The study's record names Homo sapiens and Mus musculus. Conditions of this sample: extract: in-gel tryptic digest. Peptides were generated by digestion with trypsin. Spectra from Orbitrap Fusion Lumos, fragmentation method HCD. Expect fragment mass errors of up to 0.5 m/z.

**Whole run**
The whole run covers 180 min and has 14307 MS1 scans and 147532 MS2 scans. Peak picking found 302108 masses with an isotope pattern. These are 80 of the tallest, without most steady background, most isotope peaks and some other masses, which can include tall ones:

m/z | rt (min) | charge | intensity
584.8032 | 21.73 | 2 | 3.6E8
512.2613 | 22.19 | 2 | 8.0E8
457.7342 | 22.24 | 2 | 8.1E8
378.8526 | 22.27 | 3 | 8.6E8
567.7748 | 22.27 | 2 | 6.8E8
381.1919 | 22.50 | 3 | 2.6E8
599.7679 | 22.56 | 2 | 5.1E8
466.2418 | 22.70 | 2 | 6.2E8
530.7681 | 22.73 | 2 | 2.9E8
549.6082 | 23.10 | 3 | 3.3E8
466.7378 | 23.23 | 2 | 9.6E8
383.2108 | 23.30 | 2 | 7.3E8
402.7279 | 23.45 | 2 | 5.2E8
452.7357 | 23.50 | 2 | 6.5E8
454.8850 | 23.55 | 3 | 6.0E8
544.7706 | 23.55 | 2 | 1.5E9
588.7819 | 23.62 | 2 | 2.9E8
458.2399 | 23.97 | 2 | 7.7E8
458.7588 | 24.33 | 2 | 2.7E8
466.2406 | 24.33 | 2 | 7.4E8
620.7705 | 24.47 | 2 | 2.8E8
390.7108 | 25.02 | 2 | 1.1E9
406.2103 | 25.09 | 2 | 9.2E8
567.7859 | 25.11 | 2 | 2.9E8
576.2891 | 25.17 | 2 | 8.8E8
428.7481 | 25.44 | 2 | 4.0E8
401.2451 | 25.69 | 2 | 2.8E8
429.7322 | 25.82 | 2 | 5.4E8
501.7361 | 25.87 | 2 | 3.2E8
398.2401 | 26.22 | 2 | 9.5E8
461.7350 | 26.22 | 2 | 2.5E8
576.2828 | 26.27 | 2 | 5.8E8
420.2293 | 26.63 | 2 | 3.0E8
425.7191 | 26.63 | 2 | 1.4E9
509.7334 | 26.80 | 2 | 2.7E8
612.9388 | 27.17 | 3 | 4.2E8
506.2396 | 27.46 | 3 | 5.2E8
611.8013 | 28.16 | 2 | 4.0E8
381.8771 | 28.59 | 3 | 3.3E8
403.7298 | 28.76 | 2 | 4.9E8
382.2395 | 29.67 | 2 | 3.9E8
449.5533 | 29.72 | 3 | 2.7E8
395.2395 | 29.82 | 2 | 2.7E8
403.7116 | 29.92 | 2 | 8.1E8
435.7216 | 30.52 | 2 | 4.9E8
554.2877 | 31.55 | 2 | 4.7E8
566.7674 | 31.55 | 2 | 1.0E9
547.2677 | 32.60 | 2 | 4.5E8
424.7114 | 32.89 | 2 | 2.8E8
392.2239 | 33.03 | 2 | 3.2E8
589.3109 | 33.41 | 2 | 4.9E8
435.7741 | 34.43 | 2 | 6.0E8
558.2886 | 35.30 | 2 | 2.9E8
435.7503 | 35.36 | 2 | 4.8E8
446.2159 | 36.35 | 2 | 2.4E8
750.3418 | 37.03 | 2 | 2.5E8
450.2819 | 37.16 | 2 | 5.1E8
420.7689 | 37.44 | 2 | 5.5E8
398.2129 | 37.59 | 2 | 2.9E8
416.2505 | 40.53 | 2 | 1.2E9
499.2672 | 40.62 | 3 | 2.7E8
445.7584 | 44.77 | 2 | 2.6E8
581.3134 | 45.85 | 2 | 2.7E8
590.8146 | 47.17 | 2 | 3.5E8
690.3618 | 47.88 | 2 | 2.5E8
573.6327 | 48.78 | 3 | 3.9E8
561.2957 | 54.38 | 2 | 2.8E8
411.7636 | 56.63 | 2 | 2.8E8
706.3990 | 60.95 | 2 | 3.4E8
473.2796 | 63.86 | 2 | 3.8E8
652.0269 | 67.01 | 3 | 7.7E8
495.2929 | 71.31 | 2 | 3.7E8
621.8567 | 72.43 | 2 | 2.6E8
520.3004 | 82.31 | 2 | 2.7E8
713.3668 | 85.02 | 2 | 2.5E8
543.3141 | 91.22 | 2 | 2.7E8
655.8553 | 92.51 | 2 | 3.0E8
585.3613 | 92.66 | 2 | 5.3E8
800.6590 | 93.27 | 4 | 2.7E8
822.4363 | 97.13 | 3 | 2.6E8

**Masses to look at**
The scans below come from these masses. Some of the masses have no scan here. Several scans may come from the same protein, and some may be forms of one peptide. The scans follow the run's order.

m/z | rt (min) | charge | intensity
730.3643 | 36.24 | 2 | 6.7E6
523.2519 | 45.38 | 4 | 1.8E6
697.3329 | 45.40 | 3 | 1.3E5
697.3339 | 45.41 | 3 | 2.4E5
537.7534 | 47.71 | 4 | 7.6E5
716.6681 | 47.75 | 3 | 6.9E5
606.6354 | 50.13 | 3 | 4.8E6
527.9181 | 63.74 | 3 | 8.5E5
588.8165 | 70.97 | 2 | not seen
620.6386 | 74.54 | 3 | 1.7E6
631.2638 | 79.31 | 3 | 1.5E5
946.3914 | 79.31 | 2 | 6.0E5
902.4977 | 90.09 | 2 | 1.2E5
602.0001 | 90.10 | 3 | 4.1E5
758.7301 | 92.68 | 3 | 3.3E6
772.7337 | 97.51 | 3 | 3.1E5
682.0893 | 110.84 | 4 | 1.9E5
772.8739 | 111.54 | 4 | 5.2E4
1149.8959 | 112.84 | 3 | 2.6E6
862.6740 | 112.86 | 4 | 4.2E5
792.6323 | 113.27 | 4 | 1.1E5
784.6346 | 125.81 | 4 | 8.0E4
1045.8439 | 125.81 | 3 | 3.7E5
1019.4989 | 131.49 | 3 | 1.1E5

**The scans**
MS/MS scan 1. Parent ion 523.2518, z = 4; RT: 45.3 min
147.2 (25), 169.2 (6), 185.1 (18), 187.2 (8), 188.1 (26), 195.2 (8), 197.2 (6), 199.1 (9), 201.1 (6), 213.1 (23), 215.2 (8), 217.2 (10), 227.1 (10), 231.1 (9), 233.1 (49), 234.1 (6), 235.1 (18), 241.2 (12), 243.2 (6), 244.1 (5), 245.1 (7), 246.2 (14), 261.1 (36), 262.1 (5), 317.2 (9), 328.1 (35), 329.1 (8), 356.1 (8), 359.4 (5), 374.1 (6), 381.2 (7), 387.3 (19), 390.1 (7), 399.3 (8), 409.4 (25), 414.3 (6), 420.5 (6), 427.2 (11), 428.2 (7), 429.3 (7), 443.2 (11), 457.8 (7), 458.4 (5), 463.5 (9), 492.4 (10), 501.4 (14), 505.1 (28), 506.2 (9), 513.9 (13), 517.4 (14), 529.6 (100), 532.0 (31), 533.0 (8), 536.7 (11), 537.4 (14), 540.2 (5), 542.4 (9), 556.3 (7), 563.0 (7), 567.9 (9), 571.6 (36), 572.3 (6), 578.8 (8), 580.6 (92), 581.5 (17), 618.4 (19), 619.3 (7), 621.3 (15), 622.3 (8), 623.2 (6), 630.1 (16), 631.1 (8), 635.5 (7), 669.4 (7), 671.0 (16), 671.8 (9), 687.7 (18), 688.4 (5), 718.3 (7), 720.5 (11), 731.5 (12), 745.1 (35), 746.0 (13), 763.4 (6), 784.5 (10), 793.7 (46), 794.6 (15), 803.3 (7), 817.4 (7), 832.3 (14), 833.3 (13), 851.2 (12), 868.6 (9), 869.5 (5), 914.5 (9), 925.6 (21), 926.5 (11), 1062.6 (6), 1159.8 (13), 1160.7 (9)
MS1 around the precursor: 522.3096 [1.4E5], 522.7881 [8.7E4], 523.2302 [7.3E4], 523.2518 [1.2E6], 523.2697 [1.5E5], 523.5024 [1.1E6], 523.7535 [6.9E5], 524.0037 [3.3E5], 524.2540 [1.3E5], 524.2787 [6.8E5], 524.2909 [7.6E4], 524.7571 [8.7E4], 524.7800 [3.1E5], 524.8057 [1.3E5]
Fragment matches: 147.2 y1; 246.2 y2; 317.2 y3; 517.4 y5; 618.4 y6; 731.5 y7; 868.6 y8; 925.6 y9; 463.5 y9 2+; 1062.6 y10; 532.0 y10 2+; 1159.8 y11; 580.6 y11 2+; 630.1 y12 2+; 687.7 y13 2+; 745.1 y14 2+; 793.7 y15 2+; 529.6 y15 3+; 851.2 y16 2+; 567.9 y16 3+; 261.1 b2; 390.1 b3; 505.1 b4; 832.3 b7; 571.6 y11-H2O 2+; 243.2 b2-H2O; 233.1 a2; 506.2 b4 iso1; 619.3 y6 iso1; 869.5 y8 iso1; 926.5 y9 iso1; 1160.7 y11 iso1
Call: MEEDPDDVPHGHITSLAVK
Match probability: 99%
Protein: N-alpha-acetyltransferase 10 (NAA10, P41227, Homo sapiens) (or a close relative)

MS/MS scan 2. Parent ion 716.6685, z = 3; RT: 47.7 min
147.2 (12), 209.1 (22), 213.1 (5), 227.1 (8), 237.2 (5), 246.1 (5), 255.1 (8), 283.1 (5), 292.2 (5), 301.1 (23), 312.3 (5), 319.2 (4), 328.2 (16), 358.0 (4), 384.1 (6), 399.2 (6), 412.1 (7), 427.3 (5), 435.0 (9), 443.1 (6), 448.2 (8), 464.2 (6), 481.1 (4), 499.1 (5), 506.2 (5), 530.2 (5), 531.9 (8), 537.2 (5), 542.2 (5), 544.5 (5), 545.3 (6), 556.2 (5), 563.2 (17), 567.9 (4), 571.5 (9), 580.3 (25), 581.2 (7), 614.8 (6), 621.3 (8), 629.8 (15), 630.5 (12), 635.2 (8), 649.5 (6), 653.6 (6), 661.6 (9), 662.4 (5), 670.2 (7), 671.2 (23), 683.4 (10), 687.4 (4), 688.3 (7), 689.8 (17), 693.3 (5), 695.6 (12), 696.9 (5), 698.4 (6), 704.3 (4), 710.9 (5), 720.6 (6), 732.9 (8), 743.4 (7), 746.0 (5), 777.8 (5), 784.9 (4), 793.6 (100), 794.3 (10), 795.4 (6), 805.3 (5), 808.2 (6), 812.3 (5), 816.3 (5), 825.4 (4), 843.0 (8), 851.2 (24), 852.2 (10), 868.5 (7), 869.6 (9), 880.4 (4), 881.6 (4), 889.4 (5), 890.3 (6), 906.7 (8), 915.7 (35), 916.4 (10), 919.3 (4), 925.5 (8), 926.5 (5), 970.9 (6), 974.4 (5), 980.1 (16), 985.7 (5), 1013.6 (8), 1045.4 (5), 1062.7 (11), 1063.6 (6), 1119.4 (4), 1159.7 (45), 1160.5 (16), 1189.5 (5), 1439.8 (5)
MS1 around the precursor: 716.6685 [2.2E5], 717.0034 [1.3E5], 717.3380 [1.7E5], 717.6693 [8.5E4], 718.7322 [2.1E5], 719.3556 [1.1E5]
Relative to scan 1, the neutral mass is about 58.01 Da heavier. Shared peaks include scan 1's y9, y10, y10 2+, y11, y11 2+, y12 2+, y13 2+ and y15 2+. Shifted by that mass: scan 1's b2 to 319.2, b3 to 448.2, b4 to 563.2, b7 to 890.3.
Fragment matches: 147.2 y1; 246.1 y2; 868.5 y8; 435.0 y8 2+; 925.5 y9; 1062.7 y10; 531.9 y10 2+; 1159.7 y11; 580.3 y11 2+; 629.8 y12 2+; 687.4 y13 2+; 793.6 y15 2+; 915.7 y17 2+; 980.1 y18 2+; 319.2 b2; 448.2 b3; 563.2 b4; 890.3 b7; 816.3 b14 2+; 635.2 b17 3+; 571.5 y11-H2O 2+; 301.1 b2-H2O; 851.2 y16 2+ or b15-H2O 2+; 926.5 y9 iso1; 1063.6 y10 iso1; 1160.5 y11 iso1
Call: [Acetyl]-M[Oxidation]EEDPDDVPHGHITSLAVK
Match probability: 85%
Protein: N-alpha-acetyltransferase 10 (NAA10, P41227, Homo sapiens) (or a close relative)

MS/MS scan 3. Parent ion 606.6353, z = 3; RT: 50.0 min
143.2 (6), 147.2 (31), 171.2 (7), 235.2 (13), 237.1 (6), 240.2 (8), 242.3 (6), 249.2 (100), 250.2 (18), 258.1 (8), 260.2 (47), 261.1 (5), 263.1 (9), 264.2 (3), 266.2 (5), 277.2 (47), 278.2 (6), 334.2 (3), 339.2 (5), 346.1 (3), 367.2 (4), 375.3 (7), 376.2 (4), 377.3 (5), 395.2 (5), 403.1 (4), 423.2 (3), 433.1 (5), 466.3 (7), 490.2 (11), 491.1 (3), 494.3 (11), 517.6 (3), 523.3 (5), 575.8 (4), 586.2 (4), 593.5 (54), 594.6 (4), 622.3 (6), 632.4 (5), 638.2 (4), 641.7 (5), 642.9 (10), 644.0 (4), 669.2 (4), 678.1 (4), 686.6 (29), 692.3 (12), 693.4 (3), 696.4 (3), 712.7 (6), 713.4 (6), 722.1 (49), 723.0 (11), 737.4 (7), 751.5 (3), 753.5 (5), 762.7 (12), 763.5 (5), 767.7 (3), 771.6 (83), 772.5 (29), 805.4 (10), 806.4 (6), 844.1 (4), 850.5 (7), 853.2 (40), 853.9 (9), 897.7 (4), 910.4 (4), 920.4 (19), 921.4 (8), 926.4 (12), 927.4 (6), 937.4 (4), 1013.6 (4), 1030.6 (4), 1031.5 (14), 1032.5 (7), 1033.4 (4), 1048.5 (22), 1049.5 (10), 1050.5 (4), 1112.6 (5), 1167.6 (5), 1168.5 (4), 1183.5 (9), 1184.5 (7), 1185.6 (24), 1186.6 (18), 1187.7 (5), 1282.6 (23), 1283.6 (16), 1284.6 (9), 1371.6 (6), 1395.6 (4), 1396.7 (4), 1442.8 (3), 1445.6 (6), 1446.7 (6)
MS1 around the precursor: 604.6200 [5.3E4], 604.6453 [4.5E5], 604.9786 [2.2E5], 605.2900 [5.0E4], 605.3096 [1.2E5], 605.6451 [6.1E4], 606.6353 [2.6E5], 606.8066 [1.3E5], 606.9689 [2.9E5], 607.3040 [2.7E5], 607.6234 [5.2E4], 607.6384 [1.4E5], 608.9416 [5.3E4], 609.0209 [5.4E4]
Fragment matches: 147.2 y1; 260.2 y2; 375.3 y3; 490.2 y4; 692.3 y6; 805.4 y7; 920.4 y8; 1048.5 y9; 1185.6 y10; 593.5 y10 2+; 642.9 y11 2+; 1371.6 y12; 686.6 y12 2+; 1442.8 y13; 722.1 y13 2+; 771.6 y14 2+; 853.2 y15 2+; 277.2 b2; 1013.6 b9; 249.2 a2; 491.1 y4 iso1; 693.4 y6 iso1; 806.4 y7 iso1; 921.4 y8 iso1; 1049.5 y9 iso1; 1186.6 y10 iso1
Call: IYVASVHQDLSDDDIK
Match probability: 99%
Protein: Poly(U)-binding-splicing factor PUF60 (PUF60, Q9UHX1, Homo sapiens)

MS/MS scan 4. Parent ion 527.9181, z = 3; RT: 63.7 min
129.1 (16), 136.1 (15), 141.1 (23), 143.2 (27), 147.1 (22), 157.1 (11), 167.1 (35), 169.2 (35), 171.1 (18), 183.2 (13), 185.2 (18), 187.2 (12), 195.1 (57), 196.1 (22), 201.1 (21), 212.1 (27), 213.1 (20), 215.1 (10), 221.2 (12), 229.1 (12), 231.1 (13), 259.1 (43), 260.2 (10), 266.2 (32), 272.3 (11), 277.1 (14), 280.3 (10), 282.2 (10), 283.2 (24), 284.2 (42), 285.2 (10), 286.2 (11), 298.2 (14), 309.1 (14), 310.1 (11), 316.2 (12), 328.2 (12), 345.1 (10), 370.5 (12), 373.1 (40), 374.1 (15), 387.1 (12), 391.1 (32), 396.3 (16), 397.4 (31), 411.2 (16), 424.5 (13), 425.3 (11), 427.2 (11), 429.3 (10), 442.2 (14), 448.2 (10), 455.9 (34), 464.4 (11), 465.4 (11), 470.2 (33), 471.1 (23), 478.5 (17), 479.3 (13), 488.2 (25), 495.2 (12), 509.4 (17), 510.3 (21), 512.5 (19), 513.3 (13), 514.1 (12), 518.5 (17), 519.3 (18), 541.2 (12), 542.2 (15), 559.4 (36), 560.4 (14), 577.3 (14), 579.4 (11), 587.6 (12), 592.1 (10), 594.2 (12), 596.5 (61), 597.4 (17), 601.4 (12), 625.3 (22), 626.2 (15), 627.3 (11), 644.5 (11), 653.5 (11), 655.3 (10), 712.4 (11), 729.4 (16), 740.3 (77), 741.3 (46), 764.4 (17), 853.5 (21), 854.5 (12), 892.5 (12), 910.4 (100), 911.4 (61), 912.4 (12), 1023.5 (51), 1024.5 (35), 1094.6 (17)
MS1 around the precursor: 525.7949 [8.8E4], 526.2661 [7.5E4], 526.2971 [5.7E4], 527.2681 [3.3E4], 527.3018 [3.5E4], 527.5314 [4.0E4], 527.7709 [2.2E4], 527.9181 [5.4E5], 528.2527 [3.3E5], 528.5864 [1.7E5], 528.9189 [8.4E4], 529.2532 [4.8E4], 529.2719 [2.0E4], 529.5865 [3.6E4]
Fragment matches: 147.1 y1; 284.2 y2; 397.4 y3; 625.3 y4; 740.3 y5; 853.5 y6; 427.2 y6 2+; 910.4 y7; 455.9 y7 2+; 1023.5 y8; 512.5 y8 2+; 1094.6 y9; 596.5 y10 2+; 653.5 y11 2+; 277.1 b2; 391.1 b3; 488.2 b4; 559.4 b5; 729.4 b7; 129.1 y1-H2O; 266.2 y2-H2O; 373.1 b3-H2O; 541.2 b5-H2O; 542.2 b5-NH3; 470.2 b4-H2O or b9-H2O 2+; 560.4 b5 iso1; 741.3 y5 iso1; 854.5 y6 iso1; 911.4 y7 iso1; 1024.5 y8 iso1
Call: EM[Oxidation]NPALGIDC[Nethylmaleimide]LHK
Match probability: 99%
Protein: T-complex protein 1 subunit epsilon (CCT5, P48643, Homo sapiens)

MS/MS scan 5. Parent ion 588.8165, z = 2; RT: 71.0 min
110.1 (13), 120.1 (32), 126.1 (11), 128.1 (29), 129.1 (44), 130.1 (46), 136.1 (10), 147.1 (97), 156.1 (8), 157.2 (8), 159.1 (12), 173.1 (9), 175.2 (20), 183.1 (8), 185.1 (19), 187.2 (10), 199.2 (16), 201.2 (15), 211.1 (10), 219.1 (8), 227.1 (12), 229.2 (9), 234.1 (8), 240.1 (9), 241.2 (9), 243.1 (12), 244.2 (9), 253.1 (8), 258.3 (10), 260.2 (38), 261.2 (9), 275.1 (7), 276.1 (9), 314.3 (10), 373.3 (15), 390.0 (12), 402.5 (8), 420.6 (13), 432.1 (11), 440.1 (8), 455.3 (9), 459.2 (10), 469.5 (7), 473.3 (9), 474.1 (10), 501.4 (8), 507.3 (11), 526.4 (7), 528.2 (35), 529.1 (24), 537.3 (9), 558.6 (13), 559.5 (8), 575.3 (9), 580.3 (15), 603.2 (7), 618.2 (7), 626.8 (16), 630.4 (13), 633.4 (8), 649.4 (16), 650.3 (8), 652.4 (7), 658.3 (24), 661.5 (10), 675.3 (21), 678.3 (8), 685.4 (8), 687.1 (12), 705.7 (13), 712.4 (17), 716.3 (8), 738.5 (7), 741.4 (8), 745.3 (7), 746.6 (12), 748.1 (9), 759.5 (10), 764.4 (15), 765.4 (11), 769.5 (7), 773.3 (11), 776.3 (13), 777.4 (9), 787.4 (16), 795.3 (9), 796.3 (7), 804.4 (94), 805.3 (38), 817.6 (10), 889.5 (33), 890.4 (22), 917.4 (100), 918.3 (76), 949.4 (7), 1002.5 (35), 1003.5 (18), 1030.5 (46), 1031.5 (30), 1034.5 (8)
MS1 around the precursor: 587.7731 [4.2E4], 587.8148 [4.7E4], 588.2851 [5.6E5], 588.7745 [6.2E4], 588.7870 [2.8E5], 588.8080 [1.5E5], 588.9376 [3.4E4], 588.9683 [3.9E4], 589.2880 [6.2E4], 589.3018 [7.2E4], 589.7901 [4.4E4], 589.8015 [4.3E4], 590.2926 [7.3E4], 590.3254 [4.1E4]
Fragment matches: 147.1 y1; 260.2 y2; 373.3 y3; 649.4 y5; 764.4 y6; 199.2 b1; 314.3 b2; 528.2 b4; 675.3 b5; 804.4 b6; 917.4 b7; 1030.5 b8; 129.1 y1-H2O; 130.1 y1-NH3; 658.3 b5-NH3; 787.4 b6-NH3; 120.1 immonium F; 650.3 y5 iso1; 805.3 b6 iso1; 1031.5 b8 iso1
Call: [Acetyl]-RDVDFELIK
Match probability: 60%
Protein: T-complex protein 1 subunit epsilon (CCT5, P48643, Homo sapiens), if the peptide is right

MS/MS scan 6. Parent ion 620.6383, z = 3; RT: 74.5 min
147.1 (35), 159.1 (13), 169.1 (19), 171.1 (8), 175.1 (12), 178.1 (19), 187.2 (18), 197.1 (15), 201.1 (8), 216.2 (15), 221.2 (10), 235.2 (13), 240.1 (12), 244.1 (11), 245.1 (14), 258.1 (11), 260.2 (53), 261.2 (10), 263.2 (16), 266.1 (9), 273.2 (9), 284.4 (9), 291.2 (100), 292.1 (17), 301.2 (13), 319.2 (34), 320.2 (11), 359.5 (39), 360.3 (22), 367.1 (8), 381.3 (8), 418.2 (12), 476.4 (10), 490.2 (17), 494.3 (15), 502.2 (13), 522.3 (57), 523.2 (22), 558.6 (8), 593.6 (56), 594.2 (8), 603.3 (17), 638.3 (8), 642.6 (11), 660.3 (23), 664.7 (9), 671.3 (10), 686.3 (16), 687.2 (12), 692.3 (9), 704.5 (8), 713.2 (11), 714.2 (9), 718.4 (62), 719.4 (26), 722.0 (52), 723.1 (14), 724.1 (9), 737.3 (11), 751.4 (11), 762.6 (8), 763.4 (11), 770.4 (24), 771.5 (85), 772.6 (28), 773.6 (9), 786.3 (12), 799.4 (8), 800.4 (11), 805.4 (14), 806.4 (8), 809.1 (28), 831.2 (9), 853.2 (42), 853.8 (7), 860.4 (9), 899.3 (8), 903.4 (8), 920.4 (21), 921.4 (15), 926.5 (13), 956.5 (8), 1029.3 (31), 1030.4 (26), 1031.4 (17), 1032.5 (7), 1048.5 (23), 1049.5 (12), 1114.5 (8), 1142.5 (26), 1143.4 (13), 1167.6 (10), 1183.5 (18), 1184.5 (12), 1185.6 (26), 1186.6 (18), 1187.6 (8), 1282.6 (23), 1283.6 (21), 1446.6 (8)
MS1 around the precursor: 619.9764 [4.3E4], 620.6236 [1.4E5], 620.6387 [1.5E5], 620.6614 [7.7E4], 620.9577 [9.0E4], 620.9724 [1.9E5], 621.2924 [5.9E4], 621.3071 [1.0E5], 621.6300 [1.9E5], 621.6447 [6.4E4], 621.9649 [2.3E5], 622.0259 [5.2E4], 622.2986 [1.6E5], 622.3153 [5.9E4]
Against scan 3, this peptide measures about 42.01 Da heavier. The peaks in common include that scan's y7, y8, y9, y10, y10 2+, y13 2+, y14 2+ and y15 2+. Moved by the same mass: that scan's b2 to 319.2.
Fragment matches: 147.1 y1; 260.2 y2; 490.2 y4; 692.3 y6; 805.4 y7; 920.4 y8; 1048.5 y9; 1185.6 y10; 593.6 y10 2+; 722.0 y13 2+; 771.5 y14 2+; 853.2 y15 2+; 319.2 b2; 418.2 b3; 903.4 y8-NH3; 762.6 y14-H2O 2+; 301.2 b2-H2O; 291.2 a2; 686.3 y12 2+ or b12 2+; 806.4 y7 iso1; 921.4 y8 iso1; 1049.5 y9 iso1; 1186.6 y10 iso1
Call: [Acetyl]-IYVASVHQDLSDDDIK
Match probability: 85%
Protein: Poly(U)-binding-splicing factor PUF60 (PUF60, Q9UHX1, Homo sapiens)

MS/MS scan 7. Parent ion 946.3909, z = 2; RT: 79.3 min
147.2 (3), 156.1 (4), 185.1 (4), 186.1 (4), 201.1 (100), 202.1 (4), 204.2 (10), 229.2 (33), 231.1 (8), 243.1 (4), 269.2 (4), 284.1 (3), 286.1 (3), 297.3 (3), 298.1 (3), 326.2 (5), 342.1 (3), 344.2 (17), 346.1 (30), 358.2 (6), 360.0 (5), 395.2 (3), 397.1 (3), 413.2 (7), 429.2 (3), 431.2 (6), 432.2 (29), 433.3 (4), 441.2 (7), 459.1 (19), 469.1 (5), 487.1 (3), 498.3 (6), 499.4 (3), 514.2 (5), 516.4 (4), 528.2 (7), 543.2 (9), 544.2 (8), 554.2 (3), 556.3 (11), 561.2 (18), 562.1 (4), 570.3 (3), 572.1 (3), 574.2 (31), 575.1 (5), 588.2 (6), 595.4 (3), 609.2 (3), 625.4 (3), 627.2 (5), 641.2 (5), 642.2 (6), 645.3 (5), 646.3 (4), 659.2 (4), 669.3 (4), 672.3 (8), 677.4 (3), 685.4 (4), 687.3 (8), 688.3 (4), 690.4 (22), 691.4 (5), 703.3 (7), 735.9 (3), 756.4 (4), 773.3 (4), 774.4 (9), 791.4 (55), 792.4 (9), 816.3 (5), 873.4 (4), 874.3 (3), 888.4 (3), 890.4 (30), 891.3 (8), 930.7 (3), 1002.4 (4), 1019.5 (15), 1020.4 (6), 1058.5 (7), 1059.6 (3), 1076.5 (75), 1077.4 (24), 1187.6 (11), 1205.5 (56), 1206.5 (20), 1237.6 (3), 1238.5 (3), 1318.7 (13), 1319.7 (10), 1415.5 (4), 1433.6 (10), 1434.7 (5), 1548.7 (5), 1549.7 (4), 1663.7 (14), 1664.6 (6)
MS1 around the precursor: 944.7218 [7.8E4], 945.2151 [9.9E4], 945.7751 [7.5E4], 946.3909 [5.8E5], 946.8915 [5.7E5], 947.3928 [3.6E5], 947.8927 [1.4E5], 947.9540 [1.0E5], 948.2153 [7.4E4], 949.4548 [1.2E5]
Fragment matches: 147.2 y1; 204.2 y2; 432.2 y3; 561.2 y4; 690.4 y5; 791.4 y6; 890.4 y7; 1019.5 y8; 1076.5 y9; 1205.5 y10; 1318.7 y11; 1433.6 y12; 1548.7 y13; 1663.7 y14; 229.2 b2; 344.2 b3; 459.1 b4; 574.2 b5; 687.3 b6; 816.3 b7; 186.1 y2-H2O; 543.2 y4-H2O; 672.3 y5-H2O; 773.3 y6-H2O; 774.4 y6-NH3; 1058.5 y9-H2O; 326.2 b3-H2O; 441.2 b4-H2O; 556.3 b5-H2O; 669.3 b6-H2O; 201.1 a2; 431.2 a4; 659.2 a6; 433.3 y3 iso1; 562.1 y4 iso1; 575.1 b5 iso1; 688.3 b6 iso1; 691.4 y5 iso1; 792.4 y6 iso1; 891.3 y7 iso1; 1020.4 y8 iso1; 1059.6 y9-H2O iso1; 1077.4 y9 iso1; 1206.5 y10 iso1; 1319.7 y11 iso1; 1434.7 y12 iso1; 1549.7 y13 iso1; 1664.6 y14 iso1
Call: DIDDDLEGEVTEEC[Nethylmaleimide]GK
Match probability: 99%
Protein: Poly(U)-binding-splicing factor PUF60 (PUF60, Q9UHX1, Homo sapiens)

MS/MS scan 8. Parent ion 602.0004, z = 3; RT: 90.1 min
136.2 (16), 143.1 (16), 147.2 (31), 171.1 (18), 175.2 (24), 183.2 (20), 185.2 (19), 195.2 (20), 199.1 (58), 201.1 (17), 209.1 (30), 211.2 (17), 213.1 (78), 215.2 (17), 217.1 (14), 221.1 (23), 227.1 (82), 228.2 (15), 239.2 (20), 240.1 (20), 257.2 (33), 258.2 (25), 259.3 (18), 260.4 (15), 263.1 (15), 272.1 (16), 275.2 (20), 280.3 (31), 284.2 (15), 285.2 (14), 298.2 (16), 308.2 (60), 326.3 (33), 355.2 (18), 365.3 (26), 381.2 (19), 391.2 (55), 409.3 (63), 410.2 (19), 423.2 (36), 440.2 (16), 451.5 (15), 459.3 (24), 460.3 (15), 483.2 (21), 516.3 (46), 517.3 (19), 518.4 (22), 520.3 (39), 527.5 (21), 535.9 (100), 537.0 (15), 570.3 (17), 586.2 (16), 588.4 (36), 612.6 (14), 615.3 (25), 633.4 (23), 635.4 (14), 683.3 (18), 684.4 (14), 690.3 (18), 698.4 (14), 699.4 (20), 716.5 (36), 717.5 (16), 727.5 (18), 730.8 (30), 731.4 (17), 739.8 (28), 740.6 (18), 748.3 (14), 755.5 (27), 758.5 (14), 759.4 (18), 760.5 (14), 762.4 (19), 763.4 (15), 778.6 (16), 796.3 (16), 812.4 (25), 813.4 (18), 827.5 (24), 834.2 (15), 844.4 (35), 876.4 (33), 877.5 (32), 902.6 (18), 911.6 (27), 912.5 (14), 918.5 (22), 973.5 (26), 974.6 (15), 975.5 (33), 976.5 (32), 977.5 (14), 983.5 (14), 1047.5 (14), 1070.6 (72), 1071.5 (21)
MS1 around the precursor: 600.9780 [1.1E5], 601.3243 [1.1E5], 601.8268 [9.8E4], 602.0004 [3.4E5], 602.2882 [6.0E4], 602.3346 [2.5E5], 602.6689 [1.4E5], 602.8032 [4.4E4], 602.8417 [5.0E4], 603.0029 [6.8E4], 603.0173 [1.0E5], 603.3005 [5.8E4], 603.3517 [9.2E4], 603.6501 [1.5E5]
Fragment matches: 147.2 y1; 275.2 y2; 459.3 y4; 588.4 y5; 716.5 y6; 844.4 y7; 973.5 y8; 1070.6 y9; 535.9 y9 2+; 213.1 b2; 326.3 b3; 423.2 b4; 520.3 b5; 633.4 b6; 257.2 y2-H2O; 698.4 y6-H2O; 699.4 y6-NH3; 827.5 y7-NH3; 308.2 b3-H2O; 185.2 a2; 298.2 a3; 717.5 y6 iso1; 974.6 y8 iso1; 1071.5 y9 iso1
Call: [Acetyl]-LGLPPLTPEQQEALQK
Match probability: 85%
Protein: Poly(U)-binding-splicing factor PUF60 (PUF60, Q9UHX1, Homo sapiens)

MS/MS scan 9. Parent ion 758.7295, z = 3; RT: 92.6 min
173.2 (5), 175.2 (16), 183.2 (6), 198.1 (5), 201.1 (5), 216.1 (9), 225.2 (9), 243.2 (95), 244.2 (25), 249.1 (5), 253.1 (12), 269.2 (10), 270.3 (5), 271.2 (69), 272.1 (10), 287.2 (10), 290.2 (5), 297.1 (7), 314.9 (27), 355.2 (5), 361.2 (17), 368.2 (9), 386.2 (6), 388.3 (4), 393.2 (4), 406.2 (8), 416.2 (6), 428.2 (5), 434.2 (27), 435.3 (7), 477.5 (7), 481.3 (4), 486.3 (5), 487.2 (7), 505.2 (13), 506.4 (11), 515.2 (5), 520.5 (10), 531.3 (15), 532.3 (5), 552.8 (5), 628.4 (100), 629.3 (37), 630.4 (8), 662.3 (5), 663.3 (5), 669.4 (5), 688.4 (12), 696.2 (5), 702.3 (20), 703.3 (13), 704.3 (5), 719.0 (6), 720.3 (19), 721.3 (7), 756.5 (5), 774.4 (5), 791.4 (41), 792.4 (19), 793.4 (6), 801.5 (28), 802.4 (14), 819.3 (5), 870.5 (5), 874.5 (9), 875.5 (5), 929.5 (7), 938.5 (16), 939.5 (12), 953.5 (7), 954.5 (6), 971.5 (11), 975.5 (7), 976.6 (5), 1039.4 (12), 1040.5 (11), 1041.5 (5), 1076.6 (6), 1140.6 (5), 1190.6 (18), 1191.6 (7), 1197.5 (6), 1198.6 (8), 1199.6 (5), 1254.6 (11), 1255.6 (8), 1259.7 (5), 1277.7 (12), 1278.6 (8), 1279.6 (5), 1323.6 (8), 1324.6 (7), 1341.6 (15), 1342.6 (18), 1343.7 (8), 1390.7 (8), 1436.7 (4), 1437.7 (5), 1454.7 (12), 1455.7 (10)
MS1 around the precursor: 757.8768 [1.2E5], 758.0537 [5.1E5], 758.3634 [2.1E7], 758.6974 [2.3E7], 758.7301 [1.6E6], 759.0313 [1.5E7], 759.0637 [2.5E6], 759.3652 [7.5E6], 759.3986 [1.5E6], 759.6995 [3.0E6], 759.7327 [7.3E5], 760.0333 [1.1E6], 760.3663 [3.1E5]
Fragment matches: 688.4 y6; 801.5 y7; 929.5 y8; 1076.6 y9; 1190.6 y10; 393.2 b4; 669.4 b6; 756.5 b7; 870.5 b8; 971.5 b9; 486.3 b9 2+; 1198.6 b11; 355.2 y3-H2O; 953.5 b9-H2O; 802.4 y7 iso1; 1191.6 y10 iso1; 1199.6 b11 iso1
Call: AALHLYSNTLNFQISEVEPK
Match probability: 90%
Protein: N-alpha-acetyltransferase 10 (NAA10, P41227, Homo sapiens)

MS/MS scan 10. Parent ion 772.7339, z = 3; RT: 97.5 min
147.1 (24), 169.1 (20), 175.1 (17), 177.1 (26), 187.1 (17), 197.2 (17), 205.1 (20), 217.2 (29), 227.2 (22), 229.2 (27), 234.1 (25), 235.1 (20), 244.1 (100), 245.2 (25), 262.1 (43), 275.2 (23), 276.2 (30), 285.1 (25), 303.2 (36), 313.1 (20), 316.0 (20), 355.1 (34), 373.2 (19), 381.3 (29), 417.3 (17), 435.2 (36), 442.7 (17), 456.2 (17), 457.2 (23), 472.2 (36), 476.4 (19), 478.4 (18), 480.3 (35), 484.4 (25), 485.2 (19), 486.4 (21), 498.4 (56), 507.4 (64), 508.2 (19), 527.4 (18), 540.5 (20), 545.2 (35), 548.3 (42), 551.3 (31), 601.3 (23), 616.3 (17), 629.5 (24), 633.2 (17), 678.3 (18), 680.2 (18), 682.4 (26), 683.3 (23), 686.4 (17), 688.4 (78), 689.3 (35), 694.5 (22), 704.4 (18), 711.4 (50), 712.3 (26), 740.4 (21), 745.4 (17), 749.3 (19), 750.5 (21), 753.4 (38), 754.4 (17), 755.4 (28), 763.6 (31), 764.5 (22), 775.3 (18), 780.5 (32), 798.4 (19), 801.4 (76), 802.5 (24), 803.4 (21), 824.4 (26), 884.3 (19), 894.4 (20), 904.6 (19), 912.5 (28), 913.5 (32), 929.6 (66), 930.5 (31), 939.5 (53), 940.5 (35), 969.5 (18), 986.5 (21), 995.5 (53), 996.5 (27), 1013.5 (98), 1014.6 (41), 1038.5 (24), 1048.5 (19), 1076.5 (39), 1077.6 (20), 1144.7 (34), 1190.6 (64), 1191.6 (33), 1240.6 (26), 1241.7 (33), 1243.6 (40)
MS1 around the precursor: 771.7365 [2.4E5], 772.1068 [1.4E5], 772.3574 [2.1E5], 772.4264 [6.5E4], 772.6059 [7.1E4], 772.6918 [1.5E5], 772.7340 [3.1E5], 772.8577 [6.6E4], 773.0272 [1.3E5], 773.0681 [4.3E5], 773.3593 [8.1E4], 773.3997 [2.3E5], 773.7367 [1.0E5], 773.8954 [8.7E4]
Fragment matches: 147.1 y1; 244.1 y2; 373.2 y3; 187.1 y3 2+; 472.2 y4; 601.3 y5; 688.4 y6; 801.4 y7; 929.6 y8; 1076.5 y9; 1190.6 y10; 435.2 b4; 548.3 b5; 711.4 b6; 798.4 b7; 912.5 b8; 1013.5 b9; 507.4 b9 2+; 1240.6 b11; 417.3 b4-H2O; 894.4 b8-H2O; 995.5 b9-H2O; 689.3 y6 iso1; 712.3 b6 iso1; 802.5 y7 iso1; 930.5 y8 iso1; 996.5 b9-H2O iso1; 1014.6 b9 iso1; 1077.6 y9 iso1; 1191.6 y10 iso1
Call: [Acetyl]-AALHLYSNTLNFQISEVEPK
Match probability: 35%
Protein: N-alpha-acetyltransferase 10 (NAA10, P41227, Homo sapiens), if the peptide is right

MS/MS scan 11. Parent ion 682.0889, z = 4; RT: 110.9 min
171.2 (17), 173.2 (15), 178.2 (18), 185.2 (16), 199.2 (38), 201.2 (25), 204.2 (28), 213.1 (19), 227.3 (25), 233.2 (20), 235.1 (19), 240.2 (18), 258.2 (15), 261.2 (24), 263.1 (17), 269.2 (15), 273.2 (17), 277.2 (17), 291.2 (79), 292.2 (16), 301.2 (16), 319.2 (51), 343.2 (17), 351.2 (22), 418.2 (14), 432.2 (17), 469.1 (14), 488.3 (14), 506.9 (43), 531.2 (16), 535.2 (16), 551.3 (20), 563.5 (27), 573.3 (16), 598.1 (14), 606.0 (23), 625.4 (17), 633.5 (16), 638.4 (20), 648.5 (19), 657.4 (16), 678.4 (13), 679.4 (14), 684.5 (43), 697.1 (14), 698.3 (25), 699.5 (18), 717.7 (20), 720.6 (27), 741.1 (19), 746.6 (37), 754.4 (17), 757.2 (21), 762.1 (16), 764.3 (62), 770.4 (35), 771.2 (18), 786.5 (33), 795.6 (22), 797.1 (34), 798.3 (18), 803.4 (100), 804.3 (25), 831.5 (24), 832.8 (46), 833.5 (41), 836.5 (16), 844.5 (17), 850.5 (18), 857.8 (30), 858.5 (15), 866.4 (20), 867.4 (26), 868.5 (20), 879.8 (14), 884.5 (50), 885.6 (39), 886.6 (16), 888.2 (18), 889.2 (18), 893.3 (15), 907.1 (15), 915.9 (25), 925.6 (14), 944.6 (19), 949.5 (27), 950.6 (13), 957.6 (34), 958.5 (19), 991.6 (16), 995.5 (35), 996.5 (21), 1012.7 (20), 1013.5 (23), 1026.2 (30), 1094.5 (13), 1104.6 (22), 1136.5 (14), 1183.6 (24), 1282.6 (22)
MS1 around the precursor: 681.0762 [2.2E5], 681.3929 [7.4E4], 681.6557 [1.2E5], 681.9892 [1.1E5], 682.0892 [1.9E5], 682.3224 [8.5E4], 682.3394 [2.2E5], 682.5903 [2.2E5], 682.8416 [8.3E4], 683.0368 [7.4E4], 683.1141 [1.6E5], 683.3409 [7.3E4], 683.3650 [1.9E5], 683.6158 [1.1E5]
Against scan 6, this peptide measures about 865.43 Da heavier. Shared peaks include that scan's b2 and b3. Moved by the same mass, divided by the ion's charge: that scan's y1 to 1012.7 (y9 here), y10 2+ to 1026.2 (y18 2+ here).
Fragment matches: 204.2 y2; 351.2 y3; 551.3 y5; 698.3 y6; 884.5 y8; 1012.7 y9; 506.9 y9 2+; 563.5 y10 2+; 678.4 y12 2+; 957.6 y17 2+; 1026.2 y18 2+; 684.5 y18 3+; 746.6 y20 3+; 803.4 y22 3+; 319.2 b2; 418.2 b3; 867.4 y8-NH3; 301.2 b2-H2O; 657.4 b6-H2O; 291.2 a2; 770.4 y21 3+ or y14-H2O 2+; 857.8 b15 2+ or y23 3+
Call: [Acetyl]-IYVASVHQDLSDDDIKSVFEAFGK
Match probability: 80%
Protein: Poly(U)-binding-splicing factor PUF60 (PUF60, Q9UHX1, Homo sapiens), if the peptide is right

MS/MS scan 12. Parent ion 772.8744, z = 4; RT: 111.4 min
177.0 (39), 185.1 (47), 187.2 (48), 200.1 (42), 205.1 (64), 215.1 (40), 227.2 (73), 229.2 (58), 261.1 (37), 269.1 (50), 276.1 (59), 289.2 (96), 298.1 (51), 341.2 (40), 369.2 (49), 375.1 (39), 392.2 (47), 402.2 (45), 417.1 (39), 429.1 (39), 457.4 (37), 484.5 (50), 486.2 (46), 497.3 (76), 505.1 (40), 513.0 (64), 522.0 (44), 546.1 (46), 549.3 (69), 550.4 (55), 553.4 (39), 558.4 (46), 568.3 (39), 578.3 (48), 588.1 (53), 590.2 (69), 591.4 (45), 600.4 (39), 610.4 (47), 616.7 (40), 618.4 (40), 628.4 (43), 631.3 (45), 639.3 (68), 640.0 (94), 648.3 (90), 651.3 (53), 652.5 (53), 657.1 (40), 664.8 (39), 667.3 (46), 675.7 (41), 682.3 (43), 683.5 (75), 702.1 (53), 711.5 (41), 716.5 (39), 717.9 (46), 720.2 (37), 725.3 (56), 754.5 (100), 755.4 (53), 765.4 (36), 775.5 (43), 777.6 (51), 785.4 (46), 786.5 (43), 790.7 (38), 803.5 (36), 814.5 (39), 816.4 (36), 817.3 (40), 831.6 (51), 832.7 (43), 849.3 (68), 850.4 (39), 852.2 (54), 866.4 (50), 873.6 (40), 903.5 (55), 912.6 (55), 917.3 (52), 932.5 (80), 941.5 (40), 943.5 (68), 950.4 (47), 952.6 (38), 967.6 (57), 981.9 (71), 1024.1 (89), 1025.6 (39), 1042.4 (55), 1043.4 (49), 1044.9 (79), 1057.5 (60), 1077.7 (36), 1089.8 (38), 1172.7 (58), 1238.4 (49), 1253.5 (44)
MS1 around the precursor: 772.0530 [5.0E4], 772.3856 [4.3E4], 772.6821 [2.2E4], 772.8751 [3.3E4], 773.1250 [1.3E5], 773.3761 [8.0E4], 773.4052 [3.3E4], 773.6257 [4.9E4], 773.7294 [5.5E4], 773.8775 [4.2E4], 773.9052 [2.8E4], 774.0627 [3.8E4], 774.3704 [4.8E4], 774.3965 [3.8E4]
Fragment matches: 289.2 y3; 402.2 y4; 549.3 y5; 648.3 y6; 849.3 y8; 1253.5 y11; 1024.1 y19 2+; 205.1 b2; 276.1 b3; 651.3 b6; 814.5 b7; 943.5 b8; 1042.4 b9; 177.0 a2; 850.4 y8 iso1
Call: GFAFVEYEVPEAAQLALEQM[Oxidation]NSVM[Oxidation]LGGR
Match probability: 99%
Protein: Poly(U)-binding-splicing factor PUF60 (PUF60, Q9UHX1, Homo sapiens)

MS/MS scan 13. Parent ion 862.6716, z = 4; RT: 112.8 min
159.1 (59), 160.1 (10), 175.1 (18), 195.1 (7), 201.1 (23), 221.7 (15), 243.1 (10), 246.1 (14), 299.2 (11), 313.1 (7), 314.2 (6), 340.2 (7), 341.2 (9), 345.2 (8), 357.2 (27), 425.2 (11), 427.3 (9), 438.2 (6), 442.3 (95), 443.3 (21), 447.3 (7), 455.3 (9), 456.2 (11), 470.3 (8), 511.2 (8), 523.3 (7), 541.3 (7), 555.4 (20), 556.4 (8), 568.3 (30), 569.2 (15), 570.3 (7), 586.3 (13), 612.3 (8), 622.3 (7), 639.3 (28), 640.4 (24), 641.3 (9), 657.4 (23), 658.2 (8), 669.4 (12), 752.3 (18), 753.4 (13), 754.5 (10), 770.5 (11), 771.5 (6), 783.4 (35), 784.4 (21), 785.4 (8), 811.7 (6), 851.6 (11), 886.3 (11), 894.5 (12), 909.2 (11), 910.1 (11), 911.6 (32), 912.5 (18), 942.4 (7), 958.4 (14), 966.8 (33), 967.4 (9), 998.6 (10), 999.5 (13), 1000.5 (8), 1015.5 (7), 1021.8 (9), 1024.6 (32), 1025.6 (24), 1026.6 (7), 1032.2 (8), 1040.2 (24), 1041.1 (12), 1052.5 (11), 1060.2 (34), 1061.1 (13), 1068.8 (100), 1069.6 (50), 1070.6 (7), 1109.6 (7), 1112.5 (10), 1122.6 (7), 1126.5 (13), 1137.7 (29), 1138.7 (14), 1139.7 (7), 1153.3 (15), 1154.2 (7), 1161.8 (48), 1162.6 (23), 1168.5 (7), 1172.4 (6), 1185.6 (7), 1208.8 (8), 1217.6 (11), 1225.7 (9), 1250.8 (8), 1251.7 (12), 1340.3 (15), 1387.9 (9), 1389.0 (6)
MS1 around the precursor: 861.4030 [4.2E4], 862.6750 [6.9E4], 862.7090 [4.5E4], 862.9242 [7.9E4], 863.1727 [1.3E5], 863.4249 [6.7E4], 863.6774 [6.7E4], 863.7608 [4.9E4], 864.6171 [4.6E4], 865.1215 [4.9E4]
Fragment matches: 175.1 y1; 345.2 y3; 442.3 y4; 221.7 y4 2+; 555.4 y5; 669.4 y6; 783.4 y7; 911.6 y8; 1024.6 y9; 1137.7 y10; 1250.8 y11; 1387.9 y12; 851.6 y15 2+; 909.2 y16 2+; 966.8 y17 2+; 1040.2 y18 2+; 1068.8 y19 2+; 1161.8 y20 2+; 1225.7 y21 2+; 586.3 b6; 657.4 b7; 770.5 b8; 998.6 b9; 1126.5 b10; 425.2 y4-NH3; 341.2 b4-H2O; 455.3 b5-H2O; 639.3 b7-H2O; 752.3 b8-H2O; 1109.6 b10-NH3; 456.2 b5-NH3 or y8 2+; 568.3 b6-H2O or y15 3+; 159.1 immonium W; 443.3 y4 iso1; 556.4 y5 iso1; 658.2 b7 iso1; 771.5 b8 iso1; 784.4 y7 iso1; 912.5 y8 iso1; 1025.6 y9 iso1; 1138.7 y10 iso1; 1389.0 y12 iso1
Call: ETGANLAIC[Nethylmaleimide]QWGFDDEANHLLLQNNLPAVR
Match probability: 99%
Protein: T-complex protein 1 subunit epsilon (CCT5, P48643, Homo sapiens)

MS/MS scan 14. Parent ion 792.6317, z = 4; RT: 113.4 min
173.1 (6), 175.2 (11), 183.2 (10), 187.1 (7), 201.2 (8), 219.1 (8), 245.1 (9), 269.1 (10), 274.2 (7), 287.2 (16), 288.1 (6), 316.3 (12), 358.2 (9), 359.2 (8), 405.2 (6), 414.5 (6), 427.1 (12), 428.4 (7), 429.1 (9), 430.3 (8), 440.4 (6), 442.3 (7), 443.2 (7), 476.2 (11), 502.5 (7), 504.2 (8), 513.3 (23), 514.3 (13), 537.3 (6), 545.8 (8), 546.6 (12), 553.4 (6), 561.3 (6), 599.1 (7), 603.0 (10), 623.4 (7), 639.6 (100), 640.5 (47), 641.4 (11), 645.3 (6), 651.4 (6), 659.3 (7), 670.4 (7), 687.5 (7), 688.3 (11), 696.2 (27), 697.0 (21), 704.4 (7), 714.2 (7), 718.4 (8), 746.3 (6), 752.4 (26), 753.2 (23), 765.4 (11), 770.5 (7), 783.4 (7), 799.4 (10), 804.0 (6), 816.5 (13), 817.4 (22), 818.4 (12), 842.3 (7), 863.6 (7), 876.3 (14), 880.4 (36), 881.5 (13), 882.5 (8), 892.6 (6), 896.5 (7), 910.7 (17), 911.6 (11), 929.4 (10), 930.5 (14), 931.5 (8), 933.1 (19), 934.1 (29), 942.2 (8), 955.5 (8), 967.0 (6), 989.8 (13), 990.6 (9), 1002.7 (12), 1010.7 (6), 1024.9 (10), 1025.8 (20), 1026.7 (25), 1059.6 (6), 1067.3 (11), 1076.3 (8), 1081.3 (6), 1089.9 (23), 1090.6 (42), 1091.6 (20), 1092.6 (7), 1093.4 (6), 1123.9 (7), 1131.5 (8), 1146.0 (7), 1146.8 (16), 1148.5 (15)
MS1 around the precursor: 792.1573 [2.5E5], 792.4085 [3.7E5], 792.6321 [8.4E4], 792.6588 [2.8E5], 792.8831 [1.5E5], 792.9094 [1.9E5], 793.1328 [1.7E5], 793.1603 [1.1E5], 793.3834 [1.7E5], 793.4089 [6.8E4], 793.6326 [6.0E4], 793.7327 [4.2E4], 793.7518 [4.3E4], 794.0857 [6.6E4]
Fragment matches: 175.2 y1; 274.2 y2; 504.2 y4; 651.4 y5; 752.4 y6; 880.4 y7; 1090.6 y9; 545.8 y9 2+; 603.0 y10 2+; 219.1 b2; 405.2 b4; 476.2 b5; 718.4 b7; 817.4 b8; 930.5 b9; 799.4 b8-H2O; 561.3 a6; 818.4 b8 iso1; 881.5 y7 iso1; 931.5 b9 iso1; 1091.6 y9 iso1
Call: AFADALEVIPM[Oxidation]ALSENSGMNPIQTM[Oxidation]TEVR
Match probability: 75%
Close rivals: AFADALEVIPMALSENSGM[Oxidation]NPIQTM[Oxidation]TEVR (confidence 25%)
Same sequence; the site is what is uncertain.
Protein: T-complex protein 1 subunit epsilon (CCT5, P48643, Homo sapiens)

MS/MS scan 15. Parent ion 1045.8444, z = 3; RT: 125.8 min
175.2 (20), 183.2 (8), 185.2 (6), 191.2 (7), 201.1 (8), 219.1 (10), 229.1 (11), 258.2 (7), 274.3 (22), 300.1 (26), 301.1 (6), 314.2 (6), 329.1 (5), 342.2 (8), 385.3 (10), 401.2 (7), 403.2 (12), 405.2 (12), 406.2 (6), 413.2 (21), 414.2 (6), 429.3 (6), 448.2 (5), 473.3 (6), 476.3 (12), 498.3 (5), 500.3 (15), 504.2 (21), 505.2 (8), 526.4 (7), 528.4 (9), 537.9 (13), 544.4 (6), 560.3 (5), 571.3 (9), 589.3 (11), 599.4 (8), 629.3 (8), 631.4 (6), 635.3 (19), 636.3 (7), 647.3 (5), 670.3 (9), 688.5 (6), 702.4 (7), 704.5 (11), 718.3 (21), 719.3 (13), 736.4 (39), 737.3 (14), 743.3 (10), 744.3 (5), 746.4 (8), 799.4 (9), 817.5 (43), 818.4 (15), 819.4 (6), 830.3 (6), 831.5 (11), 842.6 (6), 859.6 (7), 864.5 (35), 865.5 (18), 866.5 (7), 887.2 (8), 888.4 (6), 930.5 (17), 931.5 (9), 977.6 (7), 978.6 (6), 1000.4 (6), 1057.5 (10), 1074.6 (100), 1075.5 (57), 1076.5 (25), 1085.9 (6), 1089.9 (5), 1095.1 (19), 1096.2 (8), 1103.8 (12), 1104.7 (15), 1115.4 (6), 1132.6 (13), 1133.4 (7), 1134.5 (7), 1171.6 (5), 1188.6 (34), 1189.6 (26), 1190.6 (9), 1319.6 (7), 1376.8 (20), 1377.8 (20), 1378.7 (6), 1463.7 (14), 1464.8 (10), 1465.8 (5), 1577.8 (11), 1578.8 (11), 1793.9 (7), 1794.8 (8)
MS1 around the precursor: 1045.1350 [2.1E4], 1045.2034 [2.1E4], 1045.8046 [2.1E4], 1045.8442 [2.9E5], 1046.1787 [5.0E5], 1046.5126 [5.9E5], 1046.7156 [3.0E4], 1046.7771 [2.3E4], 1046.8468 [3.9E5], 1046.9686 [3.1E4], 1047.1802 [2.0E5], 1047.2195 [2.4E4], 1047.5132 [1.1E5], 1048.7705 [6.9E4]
Fragment matches: 175.2 y1; 274.3 y2; 403.2 y3; 504.2 y4; 635.3 y5; 736.4 y6; 864.5 y7; 977.6 y8; 1074.6 y9; 537.9 y9 2+; 1188.6 y10; 1319.6 y11; 1376.8 y12; 1463.7 y13; 1577.8 y14; 1793.9 y16; 1103.8 y20 2+; 219.1 b2; 405.2 b4; 476.3 b5; 589.3 b6; 718.3 b7; 817.5 b8; 930.5 b9; 385.3 y3-H2O; 1057.5 y9-NH3; 1171.6 y10-NH3; 201.1 b2-H2O; 571.3 b6-H2O; 799.4 b8-H2O; 191.2 a2; 448.2 a5; 505.2 y4 iso1; 636.3 y5 iso1; 737.3 y6 iso1; 818.4 b8 iso1; 865.5 y7 iso1; 931.5 b9 iso1; 1075.5 y9 iso1; 1189.6 y10 iso1; 1377.8 y12 iso1; 1464.8 y13 iso1; 1578.8 y14 iso1; 1794.8 y16 iso1
Call: AFADALEVIPMALSENSGMNPIQTMTEVR
Match probability: 99%
Protein: T-complex protein 1 subunit epsilon (CCT5, P48643, Homo sapiens)

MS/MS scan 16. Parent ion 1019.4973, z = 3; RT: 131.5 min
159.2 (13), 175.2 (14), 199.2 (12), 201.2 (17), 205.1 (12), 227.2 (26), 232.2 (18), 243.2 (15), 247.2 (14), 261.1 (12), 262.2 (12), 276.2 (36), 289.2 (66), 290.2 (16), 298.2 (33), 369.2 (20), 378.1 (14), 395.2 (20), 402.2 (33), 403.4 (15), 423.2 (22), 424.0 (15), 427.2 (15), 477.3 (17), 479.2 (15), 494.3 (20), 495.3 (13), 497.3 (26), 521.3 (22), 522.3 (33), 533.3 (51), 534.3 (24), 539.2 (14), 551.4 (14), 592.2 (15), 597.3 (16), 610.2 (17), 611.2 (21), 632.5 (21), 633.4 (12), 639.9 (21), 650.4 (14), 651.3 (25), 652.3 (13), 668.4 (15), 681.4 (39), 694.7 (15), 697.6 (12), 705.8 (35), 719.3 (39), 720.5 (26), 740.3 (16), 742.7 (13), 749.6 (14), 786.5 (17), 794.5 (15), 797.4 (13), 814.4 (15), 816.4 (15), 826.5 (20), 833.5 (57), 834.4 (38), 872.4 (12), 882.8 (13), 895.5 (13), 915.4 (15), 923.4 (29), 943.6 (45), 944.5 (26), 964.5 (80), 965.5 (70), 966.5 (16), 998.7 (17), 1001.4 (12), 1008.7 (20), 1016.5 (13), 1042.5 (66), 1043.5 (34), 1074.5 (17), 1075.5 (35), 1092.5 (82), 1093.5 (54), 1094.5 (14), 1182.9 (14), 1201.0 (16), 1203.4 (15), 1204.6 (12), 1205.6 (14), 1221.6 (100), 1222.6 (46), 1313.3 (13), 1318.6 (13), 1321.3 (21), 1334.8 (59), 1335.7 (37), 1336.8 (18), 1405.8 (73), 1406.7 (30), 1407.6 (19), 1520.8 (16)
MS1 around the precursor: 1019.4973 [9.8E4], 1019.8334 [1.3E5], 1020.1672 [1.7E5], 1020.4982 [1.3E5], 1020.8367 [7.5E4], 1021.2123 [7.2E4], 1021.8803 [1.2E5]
Compared with scan 12, the neutral mass is about 32.00 Da lighter. The peaks in common include that scan's b2, b3, b6, b7, b8, b9, y3 and y4. Moved by the same mass: that scan's y11 to 1221.6.
Fragment matches: 175.2 y1; 232.2 y2; 289.2 y3; 402.2 y4; 533.3 y5; 632.5 y6; 719.3 y7; 833.5 y8; 964.5 y9; 1092.5 y10; 1221.6 y11; 1334.8 y12; 1405.8 y13; 205.1 b2; 276.2 b3; 423.2 b4; 522.3 b5; 651.3 b6; 814.4 b7; 943.6 b8; 1042.5 b9; 826.5 b15 2+; 1074.5 y10-H2O; 1075.5 y10-NH3; 395.2 a4; 494.3 a5; 534.3 y5 iso1; 652.3 b6 iso1; 834.4 y8 iso1; 944.5 b8 iso1; 1043.5 b9 iso1; 1093.5 y10 iso1; 1222.6 y11 iso1; 1335.7 y12 iso1; 1406.7 y13 iso1
Call: GFAFVEYEVPEAAQLALEQMNSVMLGGR
Match probability: 99%
Protein: Poly(U)-binding-splicing factor PUF60 (PUF60, Q9UHX1, Homo sapiens)

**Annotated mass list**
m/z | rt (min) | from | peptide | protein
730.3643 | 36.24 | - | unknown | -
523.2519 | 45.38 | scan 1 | MEEDPDDVPHGHITSLAVK | NAA10 (or a close relative)
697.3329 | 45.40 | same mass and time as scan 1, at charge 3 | MEEDPDDVPHGHITSLAVK | NAA10 (or a close relative)
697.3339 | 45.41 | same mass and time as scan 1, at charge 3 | MEEDPDDVPHGHITSLAVK | NAA10 (or a close relative)
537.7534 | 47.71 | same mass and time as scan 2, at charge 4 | [Acetyl]-M[Oxidation]EEDPDDVPHGHITSLAVK | NAA10 (or a close relative)
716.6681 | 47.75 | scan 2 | [Acetyl]-M[Oxidation]EEDPDDVPHGHITSLAVK | NAA10 (or a close relative)
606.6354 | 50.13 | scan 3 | IYVASVHQDLSDDDIK | PUF60
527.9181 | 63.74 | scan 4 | EM[Oxidation]NPALGIDC[Nethylmaleimide]LHK | CCT5
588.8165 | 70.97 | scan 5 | [Acetyl]-RDVDFELIK (uncertain) | CCT5, if the peptide is right
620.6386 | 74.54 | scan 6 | [Acetyl]-IYVASVHQDLSDDDIK | PUF60
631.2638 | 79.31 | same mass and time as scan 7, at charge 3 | DIDDDLEGEVTEEC[Nethylmaleimide]GK | PUF60
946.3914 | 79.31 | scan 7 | DIDDDLEGEVTEEC[Nethylmaleimide]GK | PUF60
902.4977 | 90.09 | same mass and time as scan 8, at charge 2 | [Acetyl]-LGLPPLTPEQQEALQK | PUF60
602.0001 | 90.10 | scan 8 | [Acetyl]-LGLPPLTPEQQEALQK | PUF60
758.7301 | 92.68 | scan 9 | AALHLYSNTLNFQISEVEPK | NAA10
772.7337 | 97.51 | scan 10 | [Acetyl]-AALHLYSNTLNFQISEVEPK (only a guess) | NAA10, if the peptide is right
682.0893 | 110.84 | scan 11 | [Acetyl]-IYVASVHQDLSDDDIKSVFEAFGK (uncertain) | PUF60, if the peptide is right
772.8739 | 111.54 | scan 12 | GFAFVEYEVPEAAQLALEQM[Oxidation]NSVM[Oxidation]LGGR | PUF60
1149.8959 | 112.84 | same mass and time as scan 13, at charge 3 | ETGANLAIC[Nethylmaleimide]QWGFDDEANHLLLQNNLPAVR | CCT5
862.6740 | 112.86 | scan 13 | ETGANLAIC[Nethylmaleimide]QWGFDDEANHLLLQNNLPAVR | CCT5
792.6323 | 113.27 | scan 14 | AFADALEVIPM[Oxidation]ALSENSGMNPIQTM[Oxidation]TEVR (site uncertain) | CCT5
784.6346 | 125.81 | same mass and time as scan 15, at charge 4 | AFADALEVIPMALSENSGMNPIQTMTEVR | CCT5
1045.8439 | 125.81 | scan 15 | AFADALEVIPMALSENSGMNPIQTMTEVR | CCT5
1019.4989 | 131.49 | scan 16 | GFAFVEYEVPEAAQLALEQMNSVMLGGR | PUF60

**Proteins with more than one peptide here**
- Scans 1, 2 and 9: 2 peptides of N-alpha-acetyltransferase 10 (NAA10, P41227, Homo sapiens). These scans cover residues 60-78 and 117-136 of its 235 residues. 1 of the peptides could also come from a close relative. Scan 10 may belong here too.
- Scans 3, 6, 7, 8, 12 and 16: 4 peptides of Poly(U)-binding-splicing factor PUF60 (PUF60, Q9UHX1, Homo sapiens). These scans cover residues 54-69, 171-198, 228-243 and 474-489 of its 559 residues. Scan 11 may belong here too.
- Scans 4, 13, 14 and 15: 3 peptides of T-complex protein 1 subunit epsilon (CCT5, P48643, Homo sapiens). These scans cover residues 294-323, 450-478 and 484-496 of its 541 residues. Scan 5 may belong here too.